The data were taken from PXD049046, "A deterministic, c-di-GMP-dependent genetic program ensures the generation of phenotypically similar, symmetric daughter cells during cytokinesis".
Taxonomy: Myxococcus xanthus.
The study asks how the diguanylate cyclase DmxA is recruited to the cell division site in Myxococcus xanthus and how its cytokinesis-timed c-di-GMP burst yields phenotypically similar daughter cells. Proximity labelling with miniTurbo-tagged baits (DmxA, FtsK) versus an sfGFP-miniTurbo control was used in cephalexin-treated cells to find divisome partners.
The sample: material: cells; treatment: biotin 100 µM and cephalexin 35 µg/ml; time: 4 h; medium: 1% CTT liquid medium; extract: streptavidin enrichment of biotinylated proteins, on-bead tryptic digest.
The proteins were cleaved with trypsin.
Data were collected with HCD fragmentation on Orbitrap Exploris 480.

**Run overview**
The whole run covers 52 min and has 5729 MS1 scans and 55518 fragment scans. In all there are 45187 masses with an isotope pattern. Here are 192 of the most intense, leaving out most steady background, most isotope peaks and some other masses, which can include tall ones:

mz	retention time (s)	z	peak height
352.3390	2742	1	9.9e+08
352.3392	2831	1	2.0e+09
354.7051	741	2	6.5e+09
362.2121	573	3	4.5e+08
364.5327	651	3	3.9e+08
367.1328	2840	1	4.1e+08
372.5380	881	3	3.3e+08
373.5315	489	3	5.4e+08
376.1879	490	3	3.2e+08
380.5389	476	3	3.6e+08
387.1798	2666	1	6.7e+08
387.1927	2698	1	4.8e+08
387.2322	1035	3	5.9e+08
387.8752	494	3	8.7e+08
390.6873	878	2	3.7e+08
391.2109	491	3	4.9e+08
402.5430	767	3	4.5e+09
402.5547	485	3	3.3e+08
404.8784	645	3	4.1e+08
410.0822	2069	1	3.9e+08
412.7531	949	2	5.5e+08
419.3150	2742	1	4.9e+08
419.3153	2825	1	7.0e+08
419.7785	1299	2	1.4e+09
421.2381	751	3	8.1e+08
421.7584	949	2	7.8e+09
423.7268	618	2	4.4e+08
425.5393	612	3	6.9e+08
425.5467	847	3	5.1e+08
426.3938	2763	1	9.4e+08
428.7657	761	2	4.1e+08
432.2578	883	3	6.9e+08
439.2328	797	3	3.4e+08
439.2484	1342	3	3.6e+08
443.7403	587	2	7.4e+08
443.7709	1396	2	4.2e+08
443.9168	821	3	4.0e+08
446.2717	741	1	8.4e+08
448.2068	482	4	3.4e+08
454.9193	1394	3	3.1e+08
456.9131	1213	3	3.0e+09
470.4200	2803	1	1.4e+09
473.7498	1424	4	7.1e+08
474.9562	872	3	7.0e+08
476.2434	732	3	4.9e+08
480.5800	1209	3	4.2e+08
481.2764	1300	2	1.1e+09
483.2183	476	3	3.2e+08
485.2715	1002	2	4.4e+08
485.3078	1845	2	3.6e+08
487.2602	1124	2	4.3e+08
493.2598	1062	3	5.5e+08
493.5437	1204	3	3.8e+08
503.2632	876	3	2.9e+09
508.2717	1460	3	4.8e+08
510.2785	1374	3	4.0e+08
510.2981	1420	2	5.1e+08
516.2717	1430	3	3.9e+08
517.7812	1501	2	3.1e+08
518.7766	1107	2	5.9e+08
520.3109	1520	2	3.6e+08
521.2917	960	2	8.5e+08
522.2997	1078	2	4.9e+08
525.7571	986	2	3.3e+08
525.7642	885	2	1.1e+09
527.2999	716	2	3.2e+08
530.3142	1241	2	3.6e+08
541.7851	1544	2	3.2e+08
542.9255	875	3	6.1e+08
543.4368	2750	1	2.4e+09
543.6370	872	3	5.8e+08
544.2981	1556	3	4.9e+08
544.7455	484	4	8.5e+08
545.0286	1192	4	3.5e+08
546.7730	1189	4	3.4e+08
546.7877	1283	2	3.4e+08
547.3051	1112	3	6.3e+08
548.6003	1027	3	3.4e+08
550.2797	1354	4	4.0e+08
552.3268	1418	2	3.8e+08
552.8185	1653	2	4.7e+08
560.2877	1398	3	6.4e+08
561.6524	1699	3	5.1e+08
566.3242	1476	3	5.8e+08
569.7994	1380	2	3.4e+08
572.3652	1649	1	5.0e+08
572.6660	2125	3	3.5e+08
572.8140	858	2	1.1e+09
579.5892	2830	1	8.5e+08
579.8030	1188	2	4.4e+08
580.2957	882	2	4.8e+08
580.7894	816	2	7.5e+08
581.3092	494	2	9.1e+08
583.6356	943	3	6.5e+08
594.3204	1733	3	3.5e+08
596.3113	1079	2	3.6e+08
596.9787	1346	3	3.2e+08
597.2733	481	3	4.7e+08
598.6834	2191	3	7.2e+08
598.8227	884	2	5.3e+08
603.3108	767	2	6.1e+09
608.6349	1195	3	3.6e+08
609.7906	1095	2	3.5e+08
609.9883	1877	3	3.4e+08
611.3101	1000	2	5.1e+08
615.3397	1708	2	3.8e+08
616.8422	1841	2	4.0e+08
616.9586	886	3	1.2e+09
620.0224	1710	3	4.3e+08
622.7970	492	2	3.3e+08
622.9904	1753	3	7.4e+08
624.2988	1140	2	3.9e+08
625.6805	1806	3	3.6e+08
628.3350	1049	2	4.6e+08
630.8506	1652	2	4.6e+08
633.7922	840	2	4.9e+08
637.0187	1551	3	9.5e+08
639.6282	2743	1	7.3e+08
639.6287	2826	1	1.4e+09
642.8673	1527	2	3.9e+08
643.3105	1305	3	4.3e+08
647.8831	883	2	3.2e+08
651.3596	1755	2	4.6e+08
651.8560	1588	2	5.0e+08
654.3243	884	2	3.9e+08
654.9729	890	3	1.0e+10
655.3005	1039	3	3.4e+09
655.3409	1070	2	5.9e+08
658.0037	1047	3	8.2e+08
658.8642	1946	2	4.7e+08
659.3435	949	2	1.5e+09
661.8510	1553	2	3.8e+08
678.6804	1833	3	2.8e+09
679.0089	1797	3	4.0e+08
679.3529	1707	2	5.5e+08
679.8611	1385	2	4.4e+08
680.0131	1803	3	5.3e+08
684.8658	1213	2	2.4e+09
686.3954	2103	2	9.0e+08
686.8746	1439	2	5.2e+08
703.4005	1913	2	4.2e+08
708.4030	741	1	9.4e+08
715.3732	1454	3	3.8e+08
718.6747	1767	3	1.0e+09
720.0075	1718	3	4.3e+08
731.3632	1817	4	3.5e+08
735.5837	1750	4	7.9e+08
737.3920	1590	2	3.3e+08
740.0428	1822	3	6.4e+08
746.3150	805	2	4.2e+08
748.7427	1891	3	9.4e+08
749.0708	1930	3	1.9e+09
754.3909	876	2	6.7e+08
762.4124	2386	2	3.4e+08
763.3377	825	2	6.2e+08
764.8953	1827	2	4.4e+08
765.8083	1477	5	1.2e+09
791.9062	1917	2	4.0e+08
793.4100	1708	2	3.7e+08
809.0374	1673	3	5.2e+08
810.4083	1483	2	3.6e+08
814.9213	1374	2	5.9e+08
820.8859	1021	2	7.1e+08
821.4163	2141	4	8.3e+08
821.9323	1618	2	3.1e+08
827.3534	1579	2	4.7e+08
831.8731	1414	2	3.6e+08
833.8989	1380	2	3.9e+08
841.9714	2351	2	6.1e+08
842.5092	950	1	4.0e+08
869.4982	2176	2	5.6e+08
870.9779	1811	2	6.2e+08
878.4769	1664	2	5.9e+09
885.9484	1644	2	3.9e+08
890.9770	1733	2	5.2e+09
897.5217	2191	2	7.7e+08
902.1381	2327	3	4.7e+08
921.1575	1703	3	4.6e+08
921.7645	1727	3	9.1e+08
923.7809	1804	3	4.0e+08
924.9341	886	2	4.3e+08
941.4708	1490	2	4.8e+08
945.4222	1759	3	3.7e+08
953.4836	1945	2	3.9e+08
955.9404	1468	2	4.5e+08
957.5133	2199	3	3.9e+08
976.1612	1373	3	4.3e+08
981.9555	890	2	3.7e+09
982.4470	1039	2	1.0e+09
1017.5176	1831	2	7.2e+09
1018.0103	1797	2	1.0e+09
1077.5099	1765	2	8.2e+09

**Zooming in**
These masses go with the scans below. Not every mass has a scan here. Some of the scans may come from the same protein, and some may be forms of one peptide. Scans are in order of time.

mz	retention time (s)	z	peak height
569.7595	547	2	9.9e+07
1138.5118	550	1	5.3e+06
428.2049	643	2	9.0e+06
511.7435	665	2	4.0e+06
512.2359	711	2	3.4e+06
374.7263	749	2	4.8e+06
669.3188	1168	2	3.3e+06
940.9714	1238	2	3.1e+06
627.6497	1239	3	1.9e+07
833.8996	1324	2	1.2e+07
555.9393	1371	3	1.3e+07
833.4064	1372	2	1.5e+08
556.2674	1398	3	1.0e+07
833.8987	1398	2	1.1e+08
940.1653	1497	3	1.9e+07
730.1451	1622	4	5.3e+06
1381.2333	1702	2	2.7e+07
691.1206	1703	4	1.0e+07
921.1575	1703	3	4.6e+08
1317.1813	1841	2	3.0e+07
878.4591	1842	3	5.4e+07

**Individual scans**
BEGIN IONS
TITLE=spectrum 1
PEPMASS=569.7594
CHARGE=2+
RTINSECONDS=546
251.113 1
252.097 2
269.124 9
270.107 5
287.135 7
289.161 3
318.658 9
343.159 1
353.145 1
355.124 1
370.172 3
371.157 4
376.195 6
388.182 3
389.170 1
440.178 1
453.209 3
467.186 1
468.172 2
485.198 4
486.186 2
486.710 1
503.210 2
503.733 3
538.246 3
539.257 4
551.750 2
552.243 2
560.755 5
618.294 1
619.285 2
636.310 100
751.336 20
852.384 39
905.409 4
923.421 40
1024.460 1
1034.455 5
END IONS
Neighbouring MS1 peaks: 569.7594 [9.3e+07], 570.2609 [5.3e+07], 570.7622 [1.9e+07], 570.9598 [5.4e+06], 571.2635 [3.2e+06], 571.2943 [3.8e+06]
Call: NTATDPYSGGR (very high, 99%)
Marked peaks: 269.124 b3-H2O, 270.107 b3-NH3, 287.135 b3, 289.161 y3, 318.658 y6++, 370.172 b4-H2O, 371.157 b4-NH3, 376.195 y4, 388.182 b4, 453.209 y9-H2O++, 485.198 b5-H2O, 486.186 b5-NH3, 503.210 b5, 503.733 y10-H2O++, 539.257 y5, 560.755 p-H2O++, 618.294 y6-H2O, 619.285 y6-NH3, 636.310 y6, 751.336 y7, 852.384 y8, 905.409 y9-H2O, 923.421 y9, 1024.460 y10

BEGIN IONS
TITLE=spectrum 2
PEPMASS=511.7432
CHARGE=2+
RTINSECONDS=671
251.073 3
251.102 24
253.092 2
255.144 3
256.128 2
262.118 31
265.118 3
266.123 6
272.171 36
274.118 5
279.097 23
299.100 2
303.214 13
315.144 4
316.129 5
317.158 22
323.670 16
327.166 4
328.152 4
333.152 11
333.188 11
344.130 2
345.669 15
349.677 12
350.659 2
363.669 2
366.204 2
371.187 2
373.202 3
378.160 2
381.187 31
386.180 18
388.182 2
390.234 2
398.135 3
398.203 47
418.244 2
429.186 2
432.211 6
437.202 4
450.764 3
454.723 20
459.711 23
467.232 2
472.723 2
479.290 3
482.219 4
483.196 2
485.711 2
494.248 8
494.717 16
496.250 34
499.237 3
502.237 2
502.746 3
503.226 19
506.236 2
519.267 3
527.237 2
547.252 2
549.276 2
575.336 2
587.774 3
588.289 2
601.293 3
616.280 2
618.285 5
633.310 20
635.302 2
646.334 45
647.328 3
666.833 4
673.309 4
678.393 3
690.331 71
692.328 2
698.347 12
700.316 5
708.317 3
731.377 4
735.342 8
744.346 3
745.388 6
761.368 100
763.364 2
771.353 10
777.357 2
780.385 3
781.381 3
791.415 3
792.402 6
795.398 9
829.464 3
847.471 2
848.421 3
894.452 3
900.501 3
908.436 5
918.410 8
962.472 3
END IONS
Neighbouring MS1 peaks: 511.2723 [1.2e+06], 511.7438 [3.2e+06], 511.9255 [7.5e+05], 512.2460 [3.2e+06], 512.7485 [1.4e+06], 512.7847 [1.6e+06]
Call: NFAGHYSAR (very high, 99%)
Marked peaks: 251.102 internal-YS, 262.118 b2, 266.123 internal-AGH, 315.144 b3-H2O, 316.129 b3-NH3, 317.158 y5++, 333.152 b3, 333.188 y3, 345.669 y6++, 381.187 y7++, 429.186 internal-AGHY, 454.723 y8++, 496.250 y4, 503.226 p-NH3++, 527.237 b5, 616.280 y5-NH3, 633.310 y5, 673.309 y6-NH3, 690.331 y6, 744.346 y7-NH3, 761.368 y7, 908.436 y8

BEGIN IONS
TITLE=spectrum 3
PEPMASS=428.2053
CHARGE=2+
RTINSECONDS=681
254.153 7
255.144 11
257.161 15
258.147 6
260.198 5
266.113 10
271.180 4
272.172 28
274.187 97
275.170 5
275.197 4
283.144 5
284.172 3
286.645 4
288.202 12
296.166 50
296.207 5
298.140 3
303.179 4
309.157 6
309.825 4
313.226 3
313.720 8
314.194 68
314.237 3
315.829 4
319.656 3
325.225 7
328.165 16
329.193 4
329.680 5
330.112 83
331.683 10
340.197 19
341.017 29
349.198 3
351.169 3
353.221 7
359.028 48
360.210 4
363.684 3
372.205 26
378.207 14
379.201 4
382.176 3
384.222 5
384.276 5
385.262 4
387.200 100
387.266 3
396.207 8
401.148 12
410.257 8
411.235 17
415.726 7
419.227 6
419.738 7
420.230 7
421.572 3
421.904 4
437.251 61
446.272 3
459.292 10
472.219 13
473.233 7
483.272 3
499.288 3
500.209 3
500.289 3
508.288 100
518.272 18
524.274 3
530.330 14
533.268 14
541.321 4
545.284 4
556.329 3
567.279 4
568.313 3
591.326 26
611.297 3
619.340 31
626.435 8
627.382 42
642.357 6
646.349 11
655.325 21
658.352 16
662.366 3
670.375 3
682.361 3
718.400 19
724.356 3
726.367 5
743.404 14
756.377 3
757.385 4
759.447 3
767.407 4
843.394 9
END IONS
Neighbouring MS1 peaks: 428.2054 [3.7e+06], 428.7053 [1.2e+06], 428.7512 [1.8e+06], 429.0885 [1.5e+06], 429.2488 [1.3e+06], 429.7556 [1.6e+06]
Call: EAM(+15.99)AYVR (very high, 99%)
Marked peaks: 257.161 y2-NH3, 274.187 y2, 296.166 y5-CH4SO++, 328.165 y5++, 330.112 b3-H2O, 331.683 y6-CH4SO++, 363.684 y6++, 396.207 p-CH4SO++, 401.148 b4-H2O, 437.251 y3, 508.288 y4, 591.326 y5-CH4SO, 655.325 y5, 662.366 y6-CH4SO, 726.367 y6

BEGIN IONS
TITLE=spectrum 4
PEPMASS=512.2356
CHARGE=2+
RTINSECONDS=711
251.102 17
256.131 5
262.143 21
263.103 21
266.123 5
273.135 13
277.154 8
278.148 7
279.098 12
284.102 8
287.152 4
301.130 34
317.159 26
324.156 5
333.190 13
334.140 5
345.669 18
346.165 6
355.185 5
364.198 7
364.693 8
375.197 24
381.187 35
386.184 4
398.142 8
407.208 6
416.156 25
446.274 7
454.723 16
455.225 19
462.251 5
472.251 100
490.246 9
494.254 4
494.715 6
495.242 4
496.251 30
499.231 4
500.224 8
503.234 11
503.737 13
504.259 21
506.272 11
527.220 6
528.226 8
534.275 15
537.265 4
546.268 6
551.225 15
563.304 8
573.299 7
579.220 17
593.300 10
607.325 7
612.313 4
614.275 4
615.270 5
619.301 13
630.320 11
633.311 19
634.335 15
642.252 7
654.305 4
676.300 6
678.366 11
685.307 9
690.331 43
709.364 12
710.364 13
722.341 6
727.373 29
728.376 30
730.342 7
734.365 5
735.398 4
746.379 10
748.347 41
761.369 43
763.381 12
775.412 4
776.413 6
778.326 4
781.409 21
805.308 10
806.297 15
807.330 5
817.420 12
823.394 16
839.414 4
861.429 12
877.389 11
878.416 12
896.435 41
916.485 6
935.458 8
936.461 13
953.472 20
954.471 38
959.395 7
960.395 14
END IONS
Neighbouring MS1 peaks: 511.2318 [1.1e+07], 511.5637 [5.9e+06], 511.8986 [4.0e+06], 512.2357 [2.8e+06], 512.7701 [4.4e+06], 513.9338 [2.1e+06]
Relative to scan 2, this peptide measures about 0.98 Da heavier. Recurring here: that scan's y4, y5, y5++, y6, y6++, y7, y7++ and y8++. Shifted by that mass: that scan's b2 to 263.103, b3 to 334.140.
Call: N(+0.98)FAGHYSAR (very high, 99%)
Marked peaks: 263.103 b2, 266.123 internal-AGH, 317.159 y5++, 333.190 y3, 334.140 b3, 345.669 y6++, 381.187 y7++, 454.723 y8++, 496.251 y4, 503.234 p-H2O++, 503.737 p-H2O++ isotope, 633.311 y5, 690.331 y6, 761.369 y7

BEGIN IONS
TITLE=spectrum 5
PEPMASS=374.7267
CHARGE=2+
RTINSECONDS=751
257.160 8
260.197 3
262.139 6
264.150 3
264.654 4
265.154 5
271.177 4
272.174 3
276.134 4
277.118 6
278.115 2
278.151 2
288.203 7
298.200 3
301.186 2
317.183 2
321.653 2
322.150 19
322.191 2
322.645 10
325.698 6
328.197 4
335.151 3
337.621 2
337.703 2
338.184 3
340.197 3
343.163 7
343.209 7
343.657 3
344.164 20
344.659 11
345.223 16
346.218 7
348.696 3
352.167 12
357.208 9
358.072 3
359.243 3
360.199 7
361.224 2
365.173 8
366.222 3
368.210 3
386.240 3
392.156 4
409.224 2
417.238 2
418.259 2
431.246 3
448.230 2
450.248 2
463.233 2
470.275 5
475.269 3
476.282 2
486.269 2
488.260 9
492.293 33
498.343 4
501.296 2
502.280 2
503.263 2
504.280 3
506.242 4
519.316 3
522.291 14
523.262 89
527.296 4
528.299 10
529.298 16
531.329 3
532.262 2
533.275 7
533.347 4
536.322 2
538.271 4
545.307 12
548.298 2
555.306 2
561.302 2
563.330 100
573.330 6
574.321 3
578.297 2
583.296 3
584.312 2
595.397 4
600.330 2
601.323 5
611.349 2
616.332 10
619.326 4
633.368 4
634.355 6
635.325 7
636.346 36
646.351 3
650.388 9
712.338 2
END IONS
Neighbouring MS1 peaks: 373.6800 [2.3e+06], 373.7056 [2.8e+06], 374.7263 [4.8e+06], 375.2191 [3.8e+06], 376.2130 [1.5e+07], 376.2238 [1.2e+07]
Call: GKAFGIR (very high, 98%)
Marked peaks: 257.160 b3, 271.177 y2-NH3, 276.134 internal-AFG, 288.203 y2, 328.197 y3-NH3, 337.703 y6-NH3++, 345.223 y3, 346.218 y6++, 475.269 y4-NH3, 492.293 y4, 563.330 y5

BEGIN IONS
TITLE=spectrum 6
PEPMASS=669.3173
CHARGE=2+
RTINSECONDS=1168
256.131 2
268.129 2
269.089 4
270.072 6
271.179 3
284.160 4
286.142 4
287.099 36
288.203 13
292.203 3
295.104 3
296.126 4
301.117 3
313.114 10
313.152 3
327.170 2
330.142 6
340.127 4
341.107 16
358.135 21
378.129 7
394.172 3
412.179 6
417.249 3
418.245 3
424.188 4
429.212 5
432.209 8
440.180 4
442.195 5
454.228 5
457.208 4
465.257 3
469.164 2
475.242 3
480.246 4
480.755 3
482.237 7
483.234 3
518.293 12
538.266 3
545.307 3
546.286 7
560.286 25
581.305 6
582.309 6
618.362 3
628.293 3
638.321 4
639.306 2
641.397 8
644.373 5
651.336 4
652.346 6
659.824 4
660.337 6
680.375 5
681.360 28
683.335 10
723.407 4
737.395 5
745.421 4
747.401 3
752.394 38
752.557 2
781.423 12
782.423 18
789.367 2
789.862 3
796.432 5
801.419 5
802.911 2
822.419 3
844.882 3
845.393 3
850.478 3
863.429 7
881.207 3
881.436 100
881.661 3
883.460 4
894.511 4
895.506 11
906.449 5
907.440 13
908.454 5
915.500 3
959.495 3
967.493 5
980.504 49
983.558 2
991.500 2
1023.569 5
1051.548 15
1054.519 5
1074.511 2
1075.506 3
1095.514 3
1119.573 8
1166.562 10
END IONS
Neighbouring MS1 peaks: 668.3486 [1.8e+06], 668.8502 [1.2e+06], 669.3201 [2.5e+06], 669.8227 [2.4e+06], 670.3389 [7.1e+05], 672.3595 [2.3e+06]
Call: GNDAVEAYTELR (very high, 99%)
Marked peaks: 269.089 b3-H2O, 270.072 b3-NH3, 271.179 y2-NH3, 286.142 internal-DAV, 287.099 b3, 288.203 y2, 301.117 internal-NDA, 330.142 a4, 340.127 b4-H2O, 341.107 b4-NH3, 358.135 b4, 417.249 y3, 429.212 a5, 440.180 b5-NH3, 457.208 b5, 518.293 y4, 681.360 y5, 752.394 y6, 863.429 y7-H2O, 881.436 y7, 980.504 y8, 1051.548 y9, 1166.562 y10

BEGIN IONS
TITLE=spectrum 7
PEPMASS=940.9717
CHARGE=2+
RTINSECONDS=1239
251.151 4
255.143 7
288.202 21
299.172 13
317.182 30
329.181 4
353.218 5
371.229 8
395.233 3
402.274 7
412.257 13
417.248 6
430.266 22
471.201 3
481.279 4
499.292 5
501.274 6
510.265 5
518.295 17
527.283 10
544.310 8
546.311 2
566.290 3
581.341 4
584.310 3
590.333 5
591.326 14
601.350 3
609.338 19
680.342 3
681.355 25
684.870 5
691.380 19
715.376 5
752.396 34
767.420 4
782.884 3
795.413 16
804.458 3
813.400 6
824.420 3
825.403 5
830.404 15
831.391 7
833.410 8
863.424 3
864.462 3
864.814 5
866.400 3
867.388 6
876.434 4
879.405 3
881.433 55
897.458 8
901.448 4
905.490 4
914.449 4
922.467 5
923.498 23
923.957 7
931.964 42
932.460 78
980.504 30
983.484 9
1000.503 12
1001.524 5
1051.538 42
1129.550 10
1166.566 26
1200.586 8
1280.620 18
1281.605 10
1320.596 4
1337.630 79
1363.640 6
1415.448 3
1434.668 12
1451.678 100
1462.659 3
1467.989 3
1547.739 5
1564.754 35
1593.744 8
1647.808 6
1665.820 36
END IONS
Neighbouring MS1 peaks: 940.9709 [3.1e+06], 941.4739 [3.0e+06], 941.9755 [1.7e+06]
Against scan 6, the neutral mass is about 543.31 Da heavier. Recurring here: that scan's y3, y4, y5, y6, y7, y8, y9 and y10. Shifted by that mass: that scan's b3 to 830.404 (b8 here), b4 to 901.448 (b9 here), b5 to 1000.503 (b10 here).
Call: SKTINGNDAVEAYTELR (very high, 99%)
Marked peaks: 288.202 y2, 299.172 b3-H2O, 317.182 b3, 329.181 internal-TIN, 402.274 a4, 412.257 b4-H2O, 417.248 y3, 430.266 b4, 501.274 y4-NH3, 518.295 y4, 527.283 b5-NH3, 544.310 b5, 584.310 b6-NH3, 681.355 y5, 715.376 b7, 752.396 y6, 782.884 y14++, 830.404 b8, 833.410 y15++, 863.424 y7-H2O, 881.433 y7, 897.458 y16++, 901.448 b9, 931.964 p-H2O++, 932.460 p-NH3++, 980.504 y8, 983.484 b10-NH3, 1000.503 b10, 1051.538 y9, 1129.550 b11, 1166.566 y10, 1200.586 b12, 1280.620 y11, 1320.596 y12-NH3, 1337.630 y12, 1363.640 b13, 1434.668 y13-NH3, 1451.678 y13, 1547.739 y14-NH3, 1564.754 y14, 1593.744 b15, 1647.808 y15-H2O, 1665.820 y15

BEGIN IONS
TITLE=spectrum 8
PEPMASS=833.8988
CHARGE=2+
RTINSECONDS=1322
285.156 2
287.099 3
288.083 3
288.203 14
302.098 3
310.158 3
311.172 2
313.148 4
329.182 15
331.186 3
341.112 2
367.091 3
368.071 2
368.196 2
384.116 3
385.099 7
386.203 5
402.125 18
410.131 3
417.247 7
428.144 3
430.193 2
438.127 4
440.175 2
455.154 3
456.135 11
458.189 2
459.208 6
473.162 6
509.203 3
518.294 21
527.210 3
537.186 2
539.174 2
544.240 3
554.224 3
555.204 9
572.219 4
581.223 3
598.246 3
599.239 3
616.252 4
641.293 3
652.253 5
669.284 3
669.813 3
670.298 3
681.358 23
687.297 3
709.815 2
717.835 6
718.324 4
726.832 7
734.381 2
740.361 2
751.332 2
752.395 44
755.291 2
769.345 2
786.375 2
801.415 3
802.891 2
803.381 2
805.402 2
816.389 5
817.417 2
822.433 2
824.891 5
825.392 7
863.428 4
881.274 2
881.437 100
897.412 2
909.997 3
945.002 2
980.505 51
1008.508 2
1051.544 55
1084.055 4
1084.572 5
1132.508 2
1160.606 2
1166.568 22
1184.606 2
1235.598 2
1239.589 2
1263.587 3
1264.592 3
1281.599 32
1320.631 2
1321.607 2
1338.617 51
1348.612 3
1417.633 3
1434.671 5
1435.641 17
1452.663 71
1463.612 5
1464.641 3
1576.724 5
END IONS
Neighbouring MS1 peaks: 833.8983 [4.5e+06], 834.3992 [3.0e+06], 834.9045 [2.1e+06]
Relative to scan 7, this peptide measures about 214.15 Da lighter. The peaks in common include that scan's y3, y4, y5, y6, y7, y8, y9 and y10. Moved by the same mass: scan 7's b8 to 616.252 (b6 here), b9 to 687.297 (b7 here).
Call: TINGN(+0.98)DAVEAYTELR (very high, 99%)
Marked peaks: 285.156 internal-ING, 287.099 internal-NGN(+0.98), 288.083 internal-GN(+0.98)D, 288.203 y2, 302.098 internal-N(+0.98)DA, 311.172 b3-H2O, 329.182 b3, 368.196 b4-H2O, 386.203 b4, 402.125 internal-NGN(+0.98)D, 417.247 y3, 518.294 y4, 598.246 b6-H2O, 616.252 b6, 669.284 b7-H2O, 669.813 y12++, 681.358 y5, 687.297 b7, 717.835 y13-H2O++, 718.324 y13-NH3++, 726.832 y13++, 734.381 y6-H2O, 752.395 y6, 824.891 p-H2O++, 825.392 p-NH3++, 863.428 y7-H2O, 881.437 y7, 980.505 y8, 1051.544 y9, 1166.568 y10, 1263.587 y11-H2O, 1264.592 y11-H2O isotope, 1281.599 y11, 1338.617 y12, 1435.641 y13-NH3, 1452.663 y13

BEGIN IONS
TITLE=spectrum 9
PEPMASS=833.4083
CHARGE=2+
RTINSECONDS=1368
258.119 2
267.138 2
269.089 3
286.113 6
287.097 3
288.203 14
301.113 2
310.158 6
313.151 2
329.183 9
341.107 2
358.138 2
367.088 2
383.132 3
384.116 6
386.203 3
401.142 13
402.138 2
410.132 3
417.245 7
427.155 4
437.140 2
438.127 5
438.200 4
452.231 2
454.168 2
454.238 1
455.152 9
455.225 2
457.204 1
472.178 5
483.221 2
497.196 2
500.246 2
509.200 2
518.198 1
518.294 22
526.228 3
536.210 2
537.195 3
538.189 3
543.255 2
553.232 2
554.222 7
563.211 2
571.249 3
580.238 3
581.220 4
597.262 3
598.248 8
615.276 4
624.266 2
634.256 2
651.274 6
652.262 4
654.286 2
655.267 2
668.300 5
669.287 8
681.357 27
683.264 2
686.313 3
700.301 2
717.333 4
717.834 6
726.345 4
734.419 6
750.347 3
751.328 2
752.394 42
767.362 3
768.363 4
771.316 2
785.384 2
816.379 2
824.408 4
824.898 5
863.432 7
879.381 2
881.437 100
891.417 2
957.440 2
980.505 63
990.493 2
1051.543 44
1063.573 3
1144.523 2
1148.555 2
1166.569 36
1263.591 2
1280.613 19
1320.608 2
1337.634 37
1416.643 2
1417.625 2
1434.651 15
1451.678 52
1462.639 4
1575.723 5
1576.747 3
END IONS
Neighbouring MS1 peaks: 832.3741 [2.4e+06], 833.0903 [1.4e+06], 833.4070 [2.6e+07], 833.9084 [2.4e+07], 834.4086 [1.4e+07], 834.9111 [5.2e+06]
Relative to scan 8, the neutral mass is about 0.98 Da lighter. Shared peaks include scan 8's y3, y4, y5, y6, y7, y8, y9 and y10. Moved by the same mass: scan 8's b6 to 615.276, b7 to 686.313, y11 to 1280.613, y12 to 1337.634, y13 to 1451.678.
Call: TINGNDAVEAYTELR (very high, 99%)
Marked peaks: 286.113 internal-NGN, 287.097 internal-GND, 288.203 y2, 301.113 internal-NDA, 329.183 b3, 358.138 internal-GNDA, 386.203 b4, 401.142 internal-NGND, 417.245 y3, 483.221 b5-NH3, 500.246 b5, 518.294 y4, 597.262 b6-H2O, 598.248 b6-NH3, 615.276 b6, 668.300 b7-H2O, 669.287 b7-NH3, 681.357 y5, 686.313 b7, 717.333 y13-H2O++, 717.834 y13-NH3++, 726.345 y13++, 752.394 y6, 767.362 b8-H2O, 785.384 b8, 824.408 p-H2O++, 824.898 p-NH3++, 863.432 y7-H2O, 881.437 y7, 980.505 y8, 1051.543 y9, 1148.555 y10-H2O, 1166.569 y10, 1263.591 y11-NH3, 1280.613 y11, 1320.608 y12-NH3, 1337.634 y12, 1434.651 y13-NH3, 1451.678 y13

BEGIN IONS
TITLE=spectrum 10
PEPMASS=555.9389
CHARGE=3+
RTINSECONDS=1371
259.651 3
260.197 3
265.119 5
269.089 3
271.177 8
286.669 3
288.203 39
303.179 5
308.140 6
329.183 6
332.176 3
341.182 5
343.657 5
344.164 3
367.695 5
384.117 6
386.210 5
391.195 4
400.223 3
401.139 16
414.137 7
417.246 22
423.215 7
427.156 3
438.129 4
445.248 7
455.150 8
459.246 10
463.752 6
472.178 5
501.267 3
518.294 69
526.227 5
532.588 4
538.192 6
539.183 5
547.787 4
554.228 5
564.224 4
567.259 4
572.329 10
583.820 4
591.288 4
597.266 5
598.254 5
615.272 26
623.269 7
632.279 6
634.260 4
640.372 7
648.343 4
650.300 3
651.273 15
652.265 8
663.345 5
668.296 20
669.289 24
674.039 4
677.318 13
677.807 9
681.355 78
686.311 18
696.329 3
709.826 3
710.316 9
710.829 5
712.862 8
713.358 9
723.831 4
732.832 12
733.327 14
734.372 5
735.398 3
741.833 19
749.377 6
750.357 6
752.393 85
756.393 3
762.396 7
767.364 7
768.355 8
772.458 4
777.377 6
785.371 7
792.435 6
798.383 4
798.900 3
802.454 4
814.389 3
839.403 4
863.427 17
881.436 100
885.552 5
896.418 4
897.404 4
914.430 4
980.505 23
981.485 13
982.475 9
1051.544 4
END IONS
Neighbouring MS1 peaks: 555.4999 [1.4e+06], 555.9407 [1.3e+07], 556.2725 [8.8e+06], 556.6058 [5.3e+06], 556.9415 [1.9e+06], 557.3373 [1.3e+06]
Same neutral mass as scan 9, at another charge and at about the same time. Shared peaks include that scan's y2, y3, y4, y5, y6, y7, y8 and y9.
Call: TINGNDAVEAYTELR (very high, 99%)
Marked peaks: 259.651 y4++, 265.119 internal-YT, 271.177 y2-NH3, 288.203 y2, 329.183 b3, 332.176 y5-H2O++, 341.182 y5++, 367.695 y6-H2O++, 400.223 y3-NH3, 401.139 internal-NGND, 417.246 y3, 501.267 y4-NH3, 518.294 y4, 597.266 b6-H2O, 615.272 b6, 663.345 y5-H2O, 668.296 b7-H2O, 669.289 b7-NH3, 681.355 y5, 686.311 b7, 752.393 y6, 767.364 b8-H2O, 768.355 b8-NH3, 863.427 y7-H2O, 881.436 y7, 896.418 b9-H2O, 914.430 b9, 980.505 y8, 1051.544 y9

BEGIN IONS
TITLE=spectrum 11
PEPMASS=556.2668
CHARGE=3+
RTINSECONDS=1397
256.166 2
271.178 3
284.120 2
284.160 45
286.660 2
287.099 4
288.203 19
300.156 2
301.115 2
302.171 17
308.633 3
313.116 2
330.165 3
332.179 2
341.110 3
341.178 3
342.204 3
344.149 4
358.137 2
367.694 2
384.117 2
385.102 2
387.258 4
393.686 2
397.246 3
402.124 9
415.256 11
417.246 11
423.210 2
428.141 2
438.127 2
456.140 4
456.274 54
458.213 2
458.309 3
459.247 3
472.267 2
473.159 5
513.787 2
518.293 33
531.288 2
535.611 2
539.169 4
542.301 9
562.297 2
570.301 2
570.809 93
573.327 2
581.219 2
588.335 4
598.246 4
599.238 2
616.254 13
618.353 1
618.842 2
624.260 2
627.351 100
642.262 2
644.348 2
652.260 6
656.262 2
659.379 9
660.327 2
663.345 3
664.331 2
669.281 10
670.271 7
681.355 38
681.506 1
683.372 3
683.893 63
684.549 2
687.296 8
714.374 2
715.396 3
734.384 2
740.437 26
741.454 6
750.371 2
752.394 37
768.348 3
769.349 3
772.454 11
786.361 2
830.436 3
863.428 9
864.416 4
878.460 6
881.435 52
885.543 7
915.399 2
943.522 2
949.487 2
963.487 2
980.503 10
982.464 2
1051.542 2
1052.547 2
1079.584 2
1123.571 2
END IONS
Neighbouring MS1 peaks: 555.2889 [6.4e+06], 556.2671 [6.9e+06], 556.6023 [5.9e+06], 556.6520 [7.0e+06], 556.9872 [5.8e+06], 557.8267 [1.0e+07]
Same neutral mass as scan 8, in a different charge state. A modification may sit on another residue here, which would move the fragments between the two sites. Shared peaks include that scan's y2, y3, y4, y5, y6, y7, y8 and y9.
Call: TIN(+0.98)GNDAVEAYTELR (high, 95%)
Marked peaks: 271.178 y2-NH3, 287.099 internal-N(+0.98)GN, 288.203 y2, 300.156 internal-AVE, 301.115 internal-NDA, 302.171 a3, 330.165 b3, 332.179 y5-H2O++, 341.178 y5++, 358.137 internal-GNDA, 367.694 y6-H2O++, 402.124 internal-N(+0.98)GND, 417.246 y3, 518.293 y4, 598.246 b6-H2O, 616.254 b6, 663.345 y5-H2O, 664.331 y5-NH3, 669.281 b7-H2O, 670.271 b7-NH3, 681.355 y5, 687.296 b7, 734.384 y6-H2O, 752.394 y6, 768.348 b8-H2O, 786.361 b8, 863.428 y7-H2O, 864.416 y7-NH3, 881.435 y7, 915.399 b9, 963.487 y8-NH3, 980.503 y8, 1051.542 y9, 1052.547 y9 isotope

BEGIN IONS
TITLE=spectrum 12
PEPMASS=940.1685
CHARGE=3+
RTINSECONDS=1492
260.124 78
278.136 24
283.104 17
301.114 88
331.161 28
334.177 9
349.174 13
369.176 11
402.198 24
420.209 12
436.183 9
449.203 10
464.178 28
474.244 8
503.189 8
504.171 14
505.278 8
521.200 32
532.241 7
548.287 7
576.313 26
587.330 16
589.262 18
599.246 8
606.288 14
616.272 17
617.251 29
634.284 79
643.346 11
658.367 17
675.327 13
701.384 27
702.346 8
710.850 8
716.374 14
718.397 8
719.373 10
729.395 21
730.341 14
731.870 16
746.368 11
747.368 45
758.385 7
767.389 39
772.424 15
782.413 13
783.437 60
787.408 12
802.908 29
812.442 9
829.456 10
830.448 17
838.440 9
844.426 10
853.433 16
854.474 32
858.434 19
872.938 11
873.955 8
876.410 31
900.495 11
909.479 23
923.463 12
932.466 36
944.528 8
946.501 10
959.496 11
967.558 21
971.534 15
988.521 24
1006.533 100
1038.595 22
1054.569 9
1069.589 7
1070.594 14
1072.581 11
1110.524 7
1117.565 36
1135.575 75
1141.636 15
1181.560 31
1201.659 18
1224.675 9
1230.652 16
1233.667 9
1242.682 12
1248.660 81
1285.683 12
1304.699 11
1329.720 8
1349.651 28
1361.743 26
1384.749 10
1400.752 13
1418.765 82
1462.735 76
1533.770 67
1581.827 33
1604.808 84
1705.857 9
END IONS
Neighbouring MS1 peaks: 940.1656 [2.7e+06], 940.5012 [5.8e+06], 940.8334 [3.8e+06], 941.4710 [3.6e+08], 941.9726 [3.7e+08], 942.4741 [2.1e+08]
Call: KYNVAPVSSPIEVQYAIAPGTAM(+57.02)VQK (low, 40%)
Marked peaks: 505.278 b4, 576.313 b5, 643.346 b12++, 716.374 y6-H2O, 772.424 b7, 838.440 b15++, 873.955 b16++, 946.501 b9, 959.496 y9, 1054.569 y10-H2O, 1072.581 y10, 1285.683 b12, 1384.749 b13

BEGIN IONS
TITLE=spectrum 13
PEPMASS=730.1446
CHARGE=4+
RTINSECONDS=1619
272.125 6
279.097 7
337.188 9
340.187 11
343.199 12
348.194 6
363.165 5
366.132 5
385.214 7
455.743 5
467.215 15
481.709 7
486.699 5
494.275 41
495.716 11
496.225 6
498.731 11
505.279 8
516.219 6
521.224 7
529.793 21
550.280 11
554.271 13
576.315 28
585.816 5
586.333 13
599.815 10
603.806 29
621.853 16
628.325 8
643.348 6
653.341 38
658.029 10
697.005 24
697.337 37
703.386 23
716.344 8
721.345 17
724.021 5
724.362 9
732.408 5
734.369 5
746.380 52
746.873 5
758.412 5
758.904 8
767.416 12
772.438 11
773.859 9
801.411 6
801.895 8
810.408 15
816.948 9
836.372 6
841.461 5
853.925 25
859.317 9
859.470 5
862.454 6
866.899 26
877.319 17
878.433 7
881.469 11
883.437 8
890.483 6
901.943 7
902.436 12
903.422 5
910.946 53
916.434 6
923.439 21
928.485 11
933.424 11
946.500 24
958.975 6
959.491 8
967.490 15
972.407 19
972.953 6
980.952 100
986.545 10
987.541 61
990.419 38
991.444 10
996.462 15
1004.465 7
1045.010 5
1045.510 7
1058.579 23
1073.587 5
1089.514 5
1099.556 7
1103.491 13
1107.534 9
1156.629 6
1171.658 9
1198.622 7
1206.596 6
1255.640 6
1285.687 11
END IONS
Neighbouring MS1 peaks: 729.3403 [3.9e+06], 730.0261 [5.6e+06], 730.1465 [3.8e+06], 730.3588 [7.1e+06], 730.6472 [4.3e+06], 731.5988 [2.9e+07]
Call: KYNVAPVSSPIEVQYAIAPGTAMVQKR (very high, 99%)
Marked peaks: 272.125 internal-SSP, 337.188 b6++, 340.187 internal-PIE, 348.194 internal-YAI, 363.165 internal-QYA, 494.275 y9++, 505.279 b4, 529.793 y10++, 576.315 b5, 586.333 y11++, 621.853 y12++, 643.348 b12++, 658.029 y18+++, 703.386 y13++, 758.412 y14-H2O++, 758.904 y14-NH3++, 767.416 y14++, 772.438 b7, 816.948 y15++, 841.461 b8-H2O, 859.470 b8, 881.469 y16++, 890.483 y8, 928.485 b9-H2O, 946.500 b9, 986.545 y18++, 987.541 y9, 1058.579 y10, 1156.629 b11, 1171.658 y11, 1285.687 b12
Probably mixed in: VKDLWDRGEVGPDSLC(+57.02)WR (3+), giving 343.199 b3, 721.345 y5, 836.372 y6, 933.424 y7, 1089.514 y9, 1099.556 b9, 1198.622 b10, 1255.640 b11

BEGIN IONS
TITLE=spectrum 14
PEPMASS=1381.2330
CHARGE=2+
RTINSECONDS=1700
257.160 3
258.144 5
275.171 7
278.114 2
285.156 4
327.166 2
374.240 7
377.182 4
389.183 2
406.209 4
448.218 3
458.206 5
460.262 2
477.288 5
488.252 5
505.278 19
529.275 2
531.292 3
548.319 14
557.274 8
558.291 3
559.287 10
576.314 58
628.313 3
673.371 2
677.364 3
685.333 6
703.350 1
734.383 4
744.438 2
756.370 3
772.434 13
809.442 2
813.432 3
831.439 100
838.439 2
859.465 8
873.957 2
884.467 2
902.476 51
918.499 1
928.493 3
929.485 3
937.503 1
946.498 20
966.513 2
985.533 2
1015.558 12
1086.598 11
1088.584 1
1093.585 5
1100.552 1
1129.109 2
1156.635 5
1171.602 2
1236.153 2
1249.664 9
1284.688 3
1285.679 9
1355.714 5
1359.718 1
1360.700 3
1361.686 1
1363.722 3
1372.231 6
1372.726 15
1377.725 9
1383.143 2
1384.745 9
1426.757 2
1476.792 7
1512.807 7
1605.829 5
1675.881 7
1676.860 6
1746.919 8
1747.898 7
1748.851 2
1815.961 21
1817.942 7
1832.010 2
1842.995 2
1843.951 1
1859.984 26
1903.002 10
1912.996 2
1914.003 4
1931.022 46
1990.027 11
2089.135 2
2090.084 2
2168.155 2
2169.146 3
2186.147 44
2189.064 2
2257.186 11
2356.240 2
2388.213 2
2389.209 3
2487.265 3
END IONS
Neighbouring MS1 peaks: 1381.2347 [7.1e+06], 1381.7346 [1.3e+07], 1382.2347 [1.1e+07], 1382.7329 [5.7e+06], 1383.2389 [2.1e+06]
Compared with scan 13, this peptide measures about 156.10 Da lighter. Shared peaks include that scan's b4, b5, b7, b8, b9, b11 and b12. Moved by the same mass: that scan's y8 to 734.383 (y7 here), y9 to 831.439 (y8 here), y10 to 902.476 (y9 here), y11 to 1015.558 (y10 here).
Call: KYNVAPVSSPIEVQYAIAPGTAMVQK (very high, 99%)
Marked peaks: 257.160 y2-H2O, 258.144 y2-NH3, 275.171 y2, 278.114 internal-YN, 285.156 internal-NVA, 327.166 internal-APGT, 374.240 y3, 377.182 internal-YNV, 389.183 b3-NH3, 406.209 b3, 448.218 internal-YNVA, 458.206 internal-PGTAM, 488.252 b4-NH3, 505.278 b4, 548.319 a5, 557.274 internal-PGTAMV, 559.287 b5-NH3, 576.314 b5, 673.371 b6, 677.364 y6, 734.383 y7, 744.438 a7, 772.434 b7, 813.432 y8-H2O, 831.439 y8, 838.439 b15++, 859.465 b8, 873.957 b16++, 884.467 y9-H2O, 902.476 y9, 918.499 a9, 928.493 b9-H2O, 946.498 b9, 1015.558 y10, 1086.598 y11, 1093.585 b21++, 1129.109 b22++, 1156.635 b11, 1249.664 y12, 1285.679 b12, 1359.718 y13-H2O, 1360.700 y13-NH3, 1372.231 p-H2O++, 1372.726 p-NH3++, 1377.725 y13, 1384.745 b13, 1476.792 y14, 1512.807 b14, 1605.829 y15, 1675.881 b15, 1746.919 b16, 1815.961 y17, 1859.984 b17, 1903.002 y18, 1912.996 b18-H2O, 1914.003 b18-NH3, 1931.022 b18, 1990.027 y19, 2168.155 b21-H2O, 2169.146 b21-NH3, 2186.147 b21, 2257.186 b22, 2356.240 y23, 2388.213 b23, 2389.209 b23 isotope

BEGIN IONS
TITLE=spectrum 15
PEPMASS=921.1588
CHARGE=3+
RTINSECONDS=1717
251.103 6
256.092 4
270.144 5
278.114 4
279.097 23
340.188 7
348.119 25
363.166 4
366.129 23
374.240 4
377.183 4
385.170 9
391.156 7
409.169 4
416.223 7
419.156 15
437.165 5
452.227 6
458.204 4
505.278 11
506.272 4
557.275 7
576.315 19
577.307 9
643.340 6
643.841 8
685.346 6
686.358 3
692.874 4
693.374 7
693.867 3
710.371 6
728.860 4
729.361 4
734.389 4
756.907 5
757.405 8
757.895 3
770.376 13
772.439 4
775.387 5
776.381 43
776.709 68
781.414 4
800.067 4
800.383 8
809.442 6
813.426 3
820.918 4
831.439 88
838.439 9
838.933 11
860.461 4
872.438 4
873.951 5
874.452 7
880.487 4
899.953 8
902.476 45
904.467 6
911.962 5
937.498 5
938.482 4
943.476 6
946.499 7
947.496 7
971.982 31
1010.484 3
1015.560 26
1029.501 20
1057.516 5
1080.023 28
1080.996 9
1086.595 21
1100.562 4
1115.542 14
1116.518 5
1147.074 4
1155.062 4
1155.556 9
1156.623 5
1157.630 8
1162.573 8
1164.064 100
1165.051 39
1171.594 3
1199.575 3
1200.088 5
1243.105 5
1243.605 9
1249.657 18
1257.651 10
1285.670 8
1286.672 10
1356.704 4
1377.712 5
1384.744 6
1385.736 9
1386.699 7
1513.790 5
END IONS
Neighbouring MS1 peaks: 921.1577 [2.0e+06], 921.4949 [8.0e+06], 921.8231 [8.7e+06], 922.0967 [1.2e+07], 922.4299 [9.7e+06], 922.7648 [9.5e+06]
The same neutral mass as scan 14, at another charge and at about the same time. Shared peaks include that scan's y3, y7, y8, y9, y10, y11, y12 and y13.
Call: KYNVAPVSSPIEVQYAIAPGTAMVQK (very high, 99%)
Marked peaks: 340.188 internal-PIE, 363.166 internal-QYA, 374.240 y3, 377.183 internal-YNV, 416.223 y8++, 458.204 internal-PGTAM, 505.278 b4, 557.275 internal-PGTAMV, 576.315 b5, 643.340 b12++, 643.841 b12++ isotope, 692.874 b13++, 734.389 y7, 756.907 b14++, 757.405 b14++ isotope, 772.439 b7, 813.426 y8-H2O, 831.439 y8, 838.439 b15++, 838.933 b15++ isotope, 873.951 b16++, 874.452 b16++ isotope, 902.476 y9, 946.499 b9, 947.496 b9 isotope, 1015.560 y10, 1086.595 y11, 1156.623 b11, 1249.657 y12, 1285.670 b12, 1286.672 b12 isotope, 1377.712 y13, 1384.744 b13, 1385.736 b13 isotope

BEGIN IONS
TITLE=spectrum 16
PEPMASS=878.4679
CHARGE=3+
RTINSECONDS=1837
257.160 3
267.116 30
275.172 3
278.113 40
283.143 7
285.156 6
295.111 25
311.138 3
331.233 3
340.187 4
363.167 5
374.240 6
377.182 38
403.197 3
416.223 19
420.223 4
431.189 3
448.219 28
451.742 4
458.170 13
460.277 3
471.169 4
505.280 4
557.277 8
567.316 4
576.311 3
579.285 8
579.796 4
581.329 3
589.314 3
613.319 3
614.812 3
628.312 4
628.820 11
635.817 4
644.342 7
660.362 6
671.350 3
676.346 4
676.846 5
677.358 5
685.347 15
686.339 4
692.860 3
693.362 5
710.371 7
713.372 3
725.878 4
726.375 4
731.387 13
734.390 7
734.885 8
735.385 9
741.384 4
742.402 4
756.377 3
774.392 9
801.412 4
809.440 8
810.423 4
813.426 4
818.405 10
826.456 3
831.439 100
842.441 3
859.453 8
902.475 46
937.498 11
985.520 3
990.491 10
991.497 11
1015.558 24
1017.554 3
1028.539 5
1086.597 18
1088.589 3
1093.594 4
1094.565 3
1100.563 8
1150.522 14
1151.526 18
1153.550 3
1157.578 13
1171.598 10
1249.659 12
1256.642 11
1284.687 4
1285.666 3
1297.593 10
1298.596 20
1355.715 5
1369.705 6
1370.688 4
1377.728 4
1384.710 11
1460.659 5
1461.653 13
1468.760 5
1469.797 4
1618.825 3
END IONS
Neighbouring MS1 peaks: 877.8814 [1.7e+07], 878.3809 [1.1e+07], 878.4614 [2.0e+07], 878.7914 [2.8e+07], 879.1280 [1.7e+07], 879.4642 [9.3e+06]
Compared with scan 14, this peptide measures about 128.07 Da lighter. Shared peaks include scan 14's y6, y7, y8, y9, y10, y11, y12 and y13. Shifted by that mass: that scan's b14 to 1384.710 (b13 here), b16 to 1618.825 (b15 here).
Call: YNVAPVSSPIEVQYAIAPGTAMVQK (high, 90%)
Marked peaks: 257.160 y2-H2O, 275.172 y2, 278.113 b2, 285.156 internal-NVA, 340.187 internal-PIE, 363.167 internal-QYA, 374.240 y3, 377.182 b3, 416.223 y8++, 420.223 a4, 431.189 b4-NH3, 448.219 b4, 451.742 y9++, 505.280 y4, 557.277 internal-PGTAMV, 567.316 internal-PIEVQ, 576.311 y5, 581.329 internal-PVSSPI, 644.342 b6, 677.358 y6, 734.390 y7, 813.426 y8-H2O, 818.405 b8, 831.439 y8, 902.475 y9, 1015.558 y10, 1028.539 b10, 1086.597 y11, 1157.578 b11, 1249.659 y12, 1256.642 b12, 1377.728 y13, 1384.710 b13, 1618.825 b15

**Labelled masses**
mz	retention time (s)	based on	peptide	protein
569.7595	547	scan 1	NTATDPYSGGR	2-oxoisovalerate dehydrogenase subunit alpha (Q1D3P1)
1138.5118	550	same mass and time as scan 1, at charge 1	NTATDPYSGGR	2-oxoisovalerate dehydrogenase subunit alpha (Q1D3P1)
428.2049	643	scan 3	EAM(+15.99)AYVR	2-oxoisovalerate dehydrogenase subunit alpha (Q1D3P1)
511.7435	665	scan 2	NFAGHYSAR	2-oxoisovalerate dehydrogenase subunit alpha (Q1D3P1)
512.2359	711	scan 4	N(+0.98)FAGHYSAR	2-oxoisovalerate dehydrogenase subunit alpha (Q1D3P1)
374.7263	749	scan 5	GKAFGIR	2-oxoisovalerate dehydrogenase subunit alpha (Q1D3P1)
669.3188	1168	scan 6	GNDAVEAYTELR	2-oxoisovalerate dehydrogenase subunit alpha (Q1D3P1)
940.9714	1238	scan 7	SKTINGNDAVEAYTELR	2-oxoisovalerate dehydrogenase subunit alpha (Q1D3P1)
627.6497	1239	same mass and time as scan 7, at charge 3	SKTINGNDAVEAYTELR	2-oxoisovalerate dehydrogenase subunit alpha (Q1D3P1)
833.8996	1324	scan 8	TINGN(+0.98)DAVEAYTELR	2-oxoisovalerate dehydrogenase subunit alpha (Q1D3P1)
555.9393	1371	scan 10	TINGNDAVEAYTELR	2-oxoisovalerate dehydrogenase subunit alpha (Q1D3P1)
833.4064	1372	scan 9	TINGNDAVEAYTELR	2-oxoisovalerate dehydrogenase subunit alpha (Q1D3P1)
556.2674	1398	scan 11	TIN(+0.98)GNDAVEAYTELR	2-oxoisovalerate dehydrogenase subunit alpha (Q1D3P1)
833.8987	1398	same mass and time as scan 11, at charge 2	TIN(+0.98)GNDAVEAYTELR	2-oxoisovalerate dehydrogenase subunit alpha (Q1D3P1)
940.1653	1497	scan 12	KYNVAPVSSPIEVQYAIAPGTAM(+57.02)VQK (only a guess)	2-oxoisovalerate dehydrogenase subunit alpha (Q1D3P1), if the peptide is right
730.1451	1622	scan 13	KYNVAPVSSPIEVQYAIAPGTAMVQKR	2-oxoisovalerate dehydrogenase subunit alpha (Q1D3P1)
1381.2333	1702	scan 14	KYNVAPVSSPIEVQYAIAPGTAMVQK	2-oxoisovalerate dehydrogenase subunit alpha (Q1D3P1)
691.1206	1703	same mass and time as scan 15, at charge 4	KYNVAPVSSPIEVQYAIAPGTAMVQK	2-oxoisovalerate dehydrogenase subunit alpha (Q1D3P1)
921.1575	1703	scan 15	KYNVAPVSSPIEVQYAIAPGTAMVQK	2-oxoisovalerate dehydrogenase subunit alpha (Q1D3P1)
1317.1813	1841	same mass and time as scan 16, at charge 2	YNVAPVSSPIEVQYAIAPGTAMVQK	2-oxoisovalerate dehydrogenase subunit alpha (Q1D3P1)
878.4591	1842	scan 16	YNVAPVSSPIEVQYAIAPGTAMVQK	2-oxoisovalerate dehydrogenase subunit alpha (Q1D3P1)

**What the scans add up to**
- Scans 1, 2, 3, 4, 5, 6, 7, 8, 9, 10, 11, 13, 14, 15 and 16: 10 peptides of 2-oxoisovalerate dehydrogenase subunit alpha (MXAN_4564, Q1D3P1). These scans cover residues 105-151 and 216-246 of its 336 residues. Scan 12 may belong here too.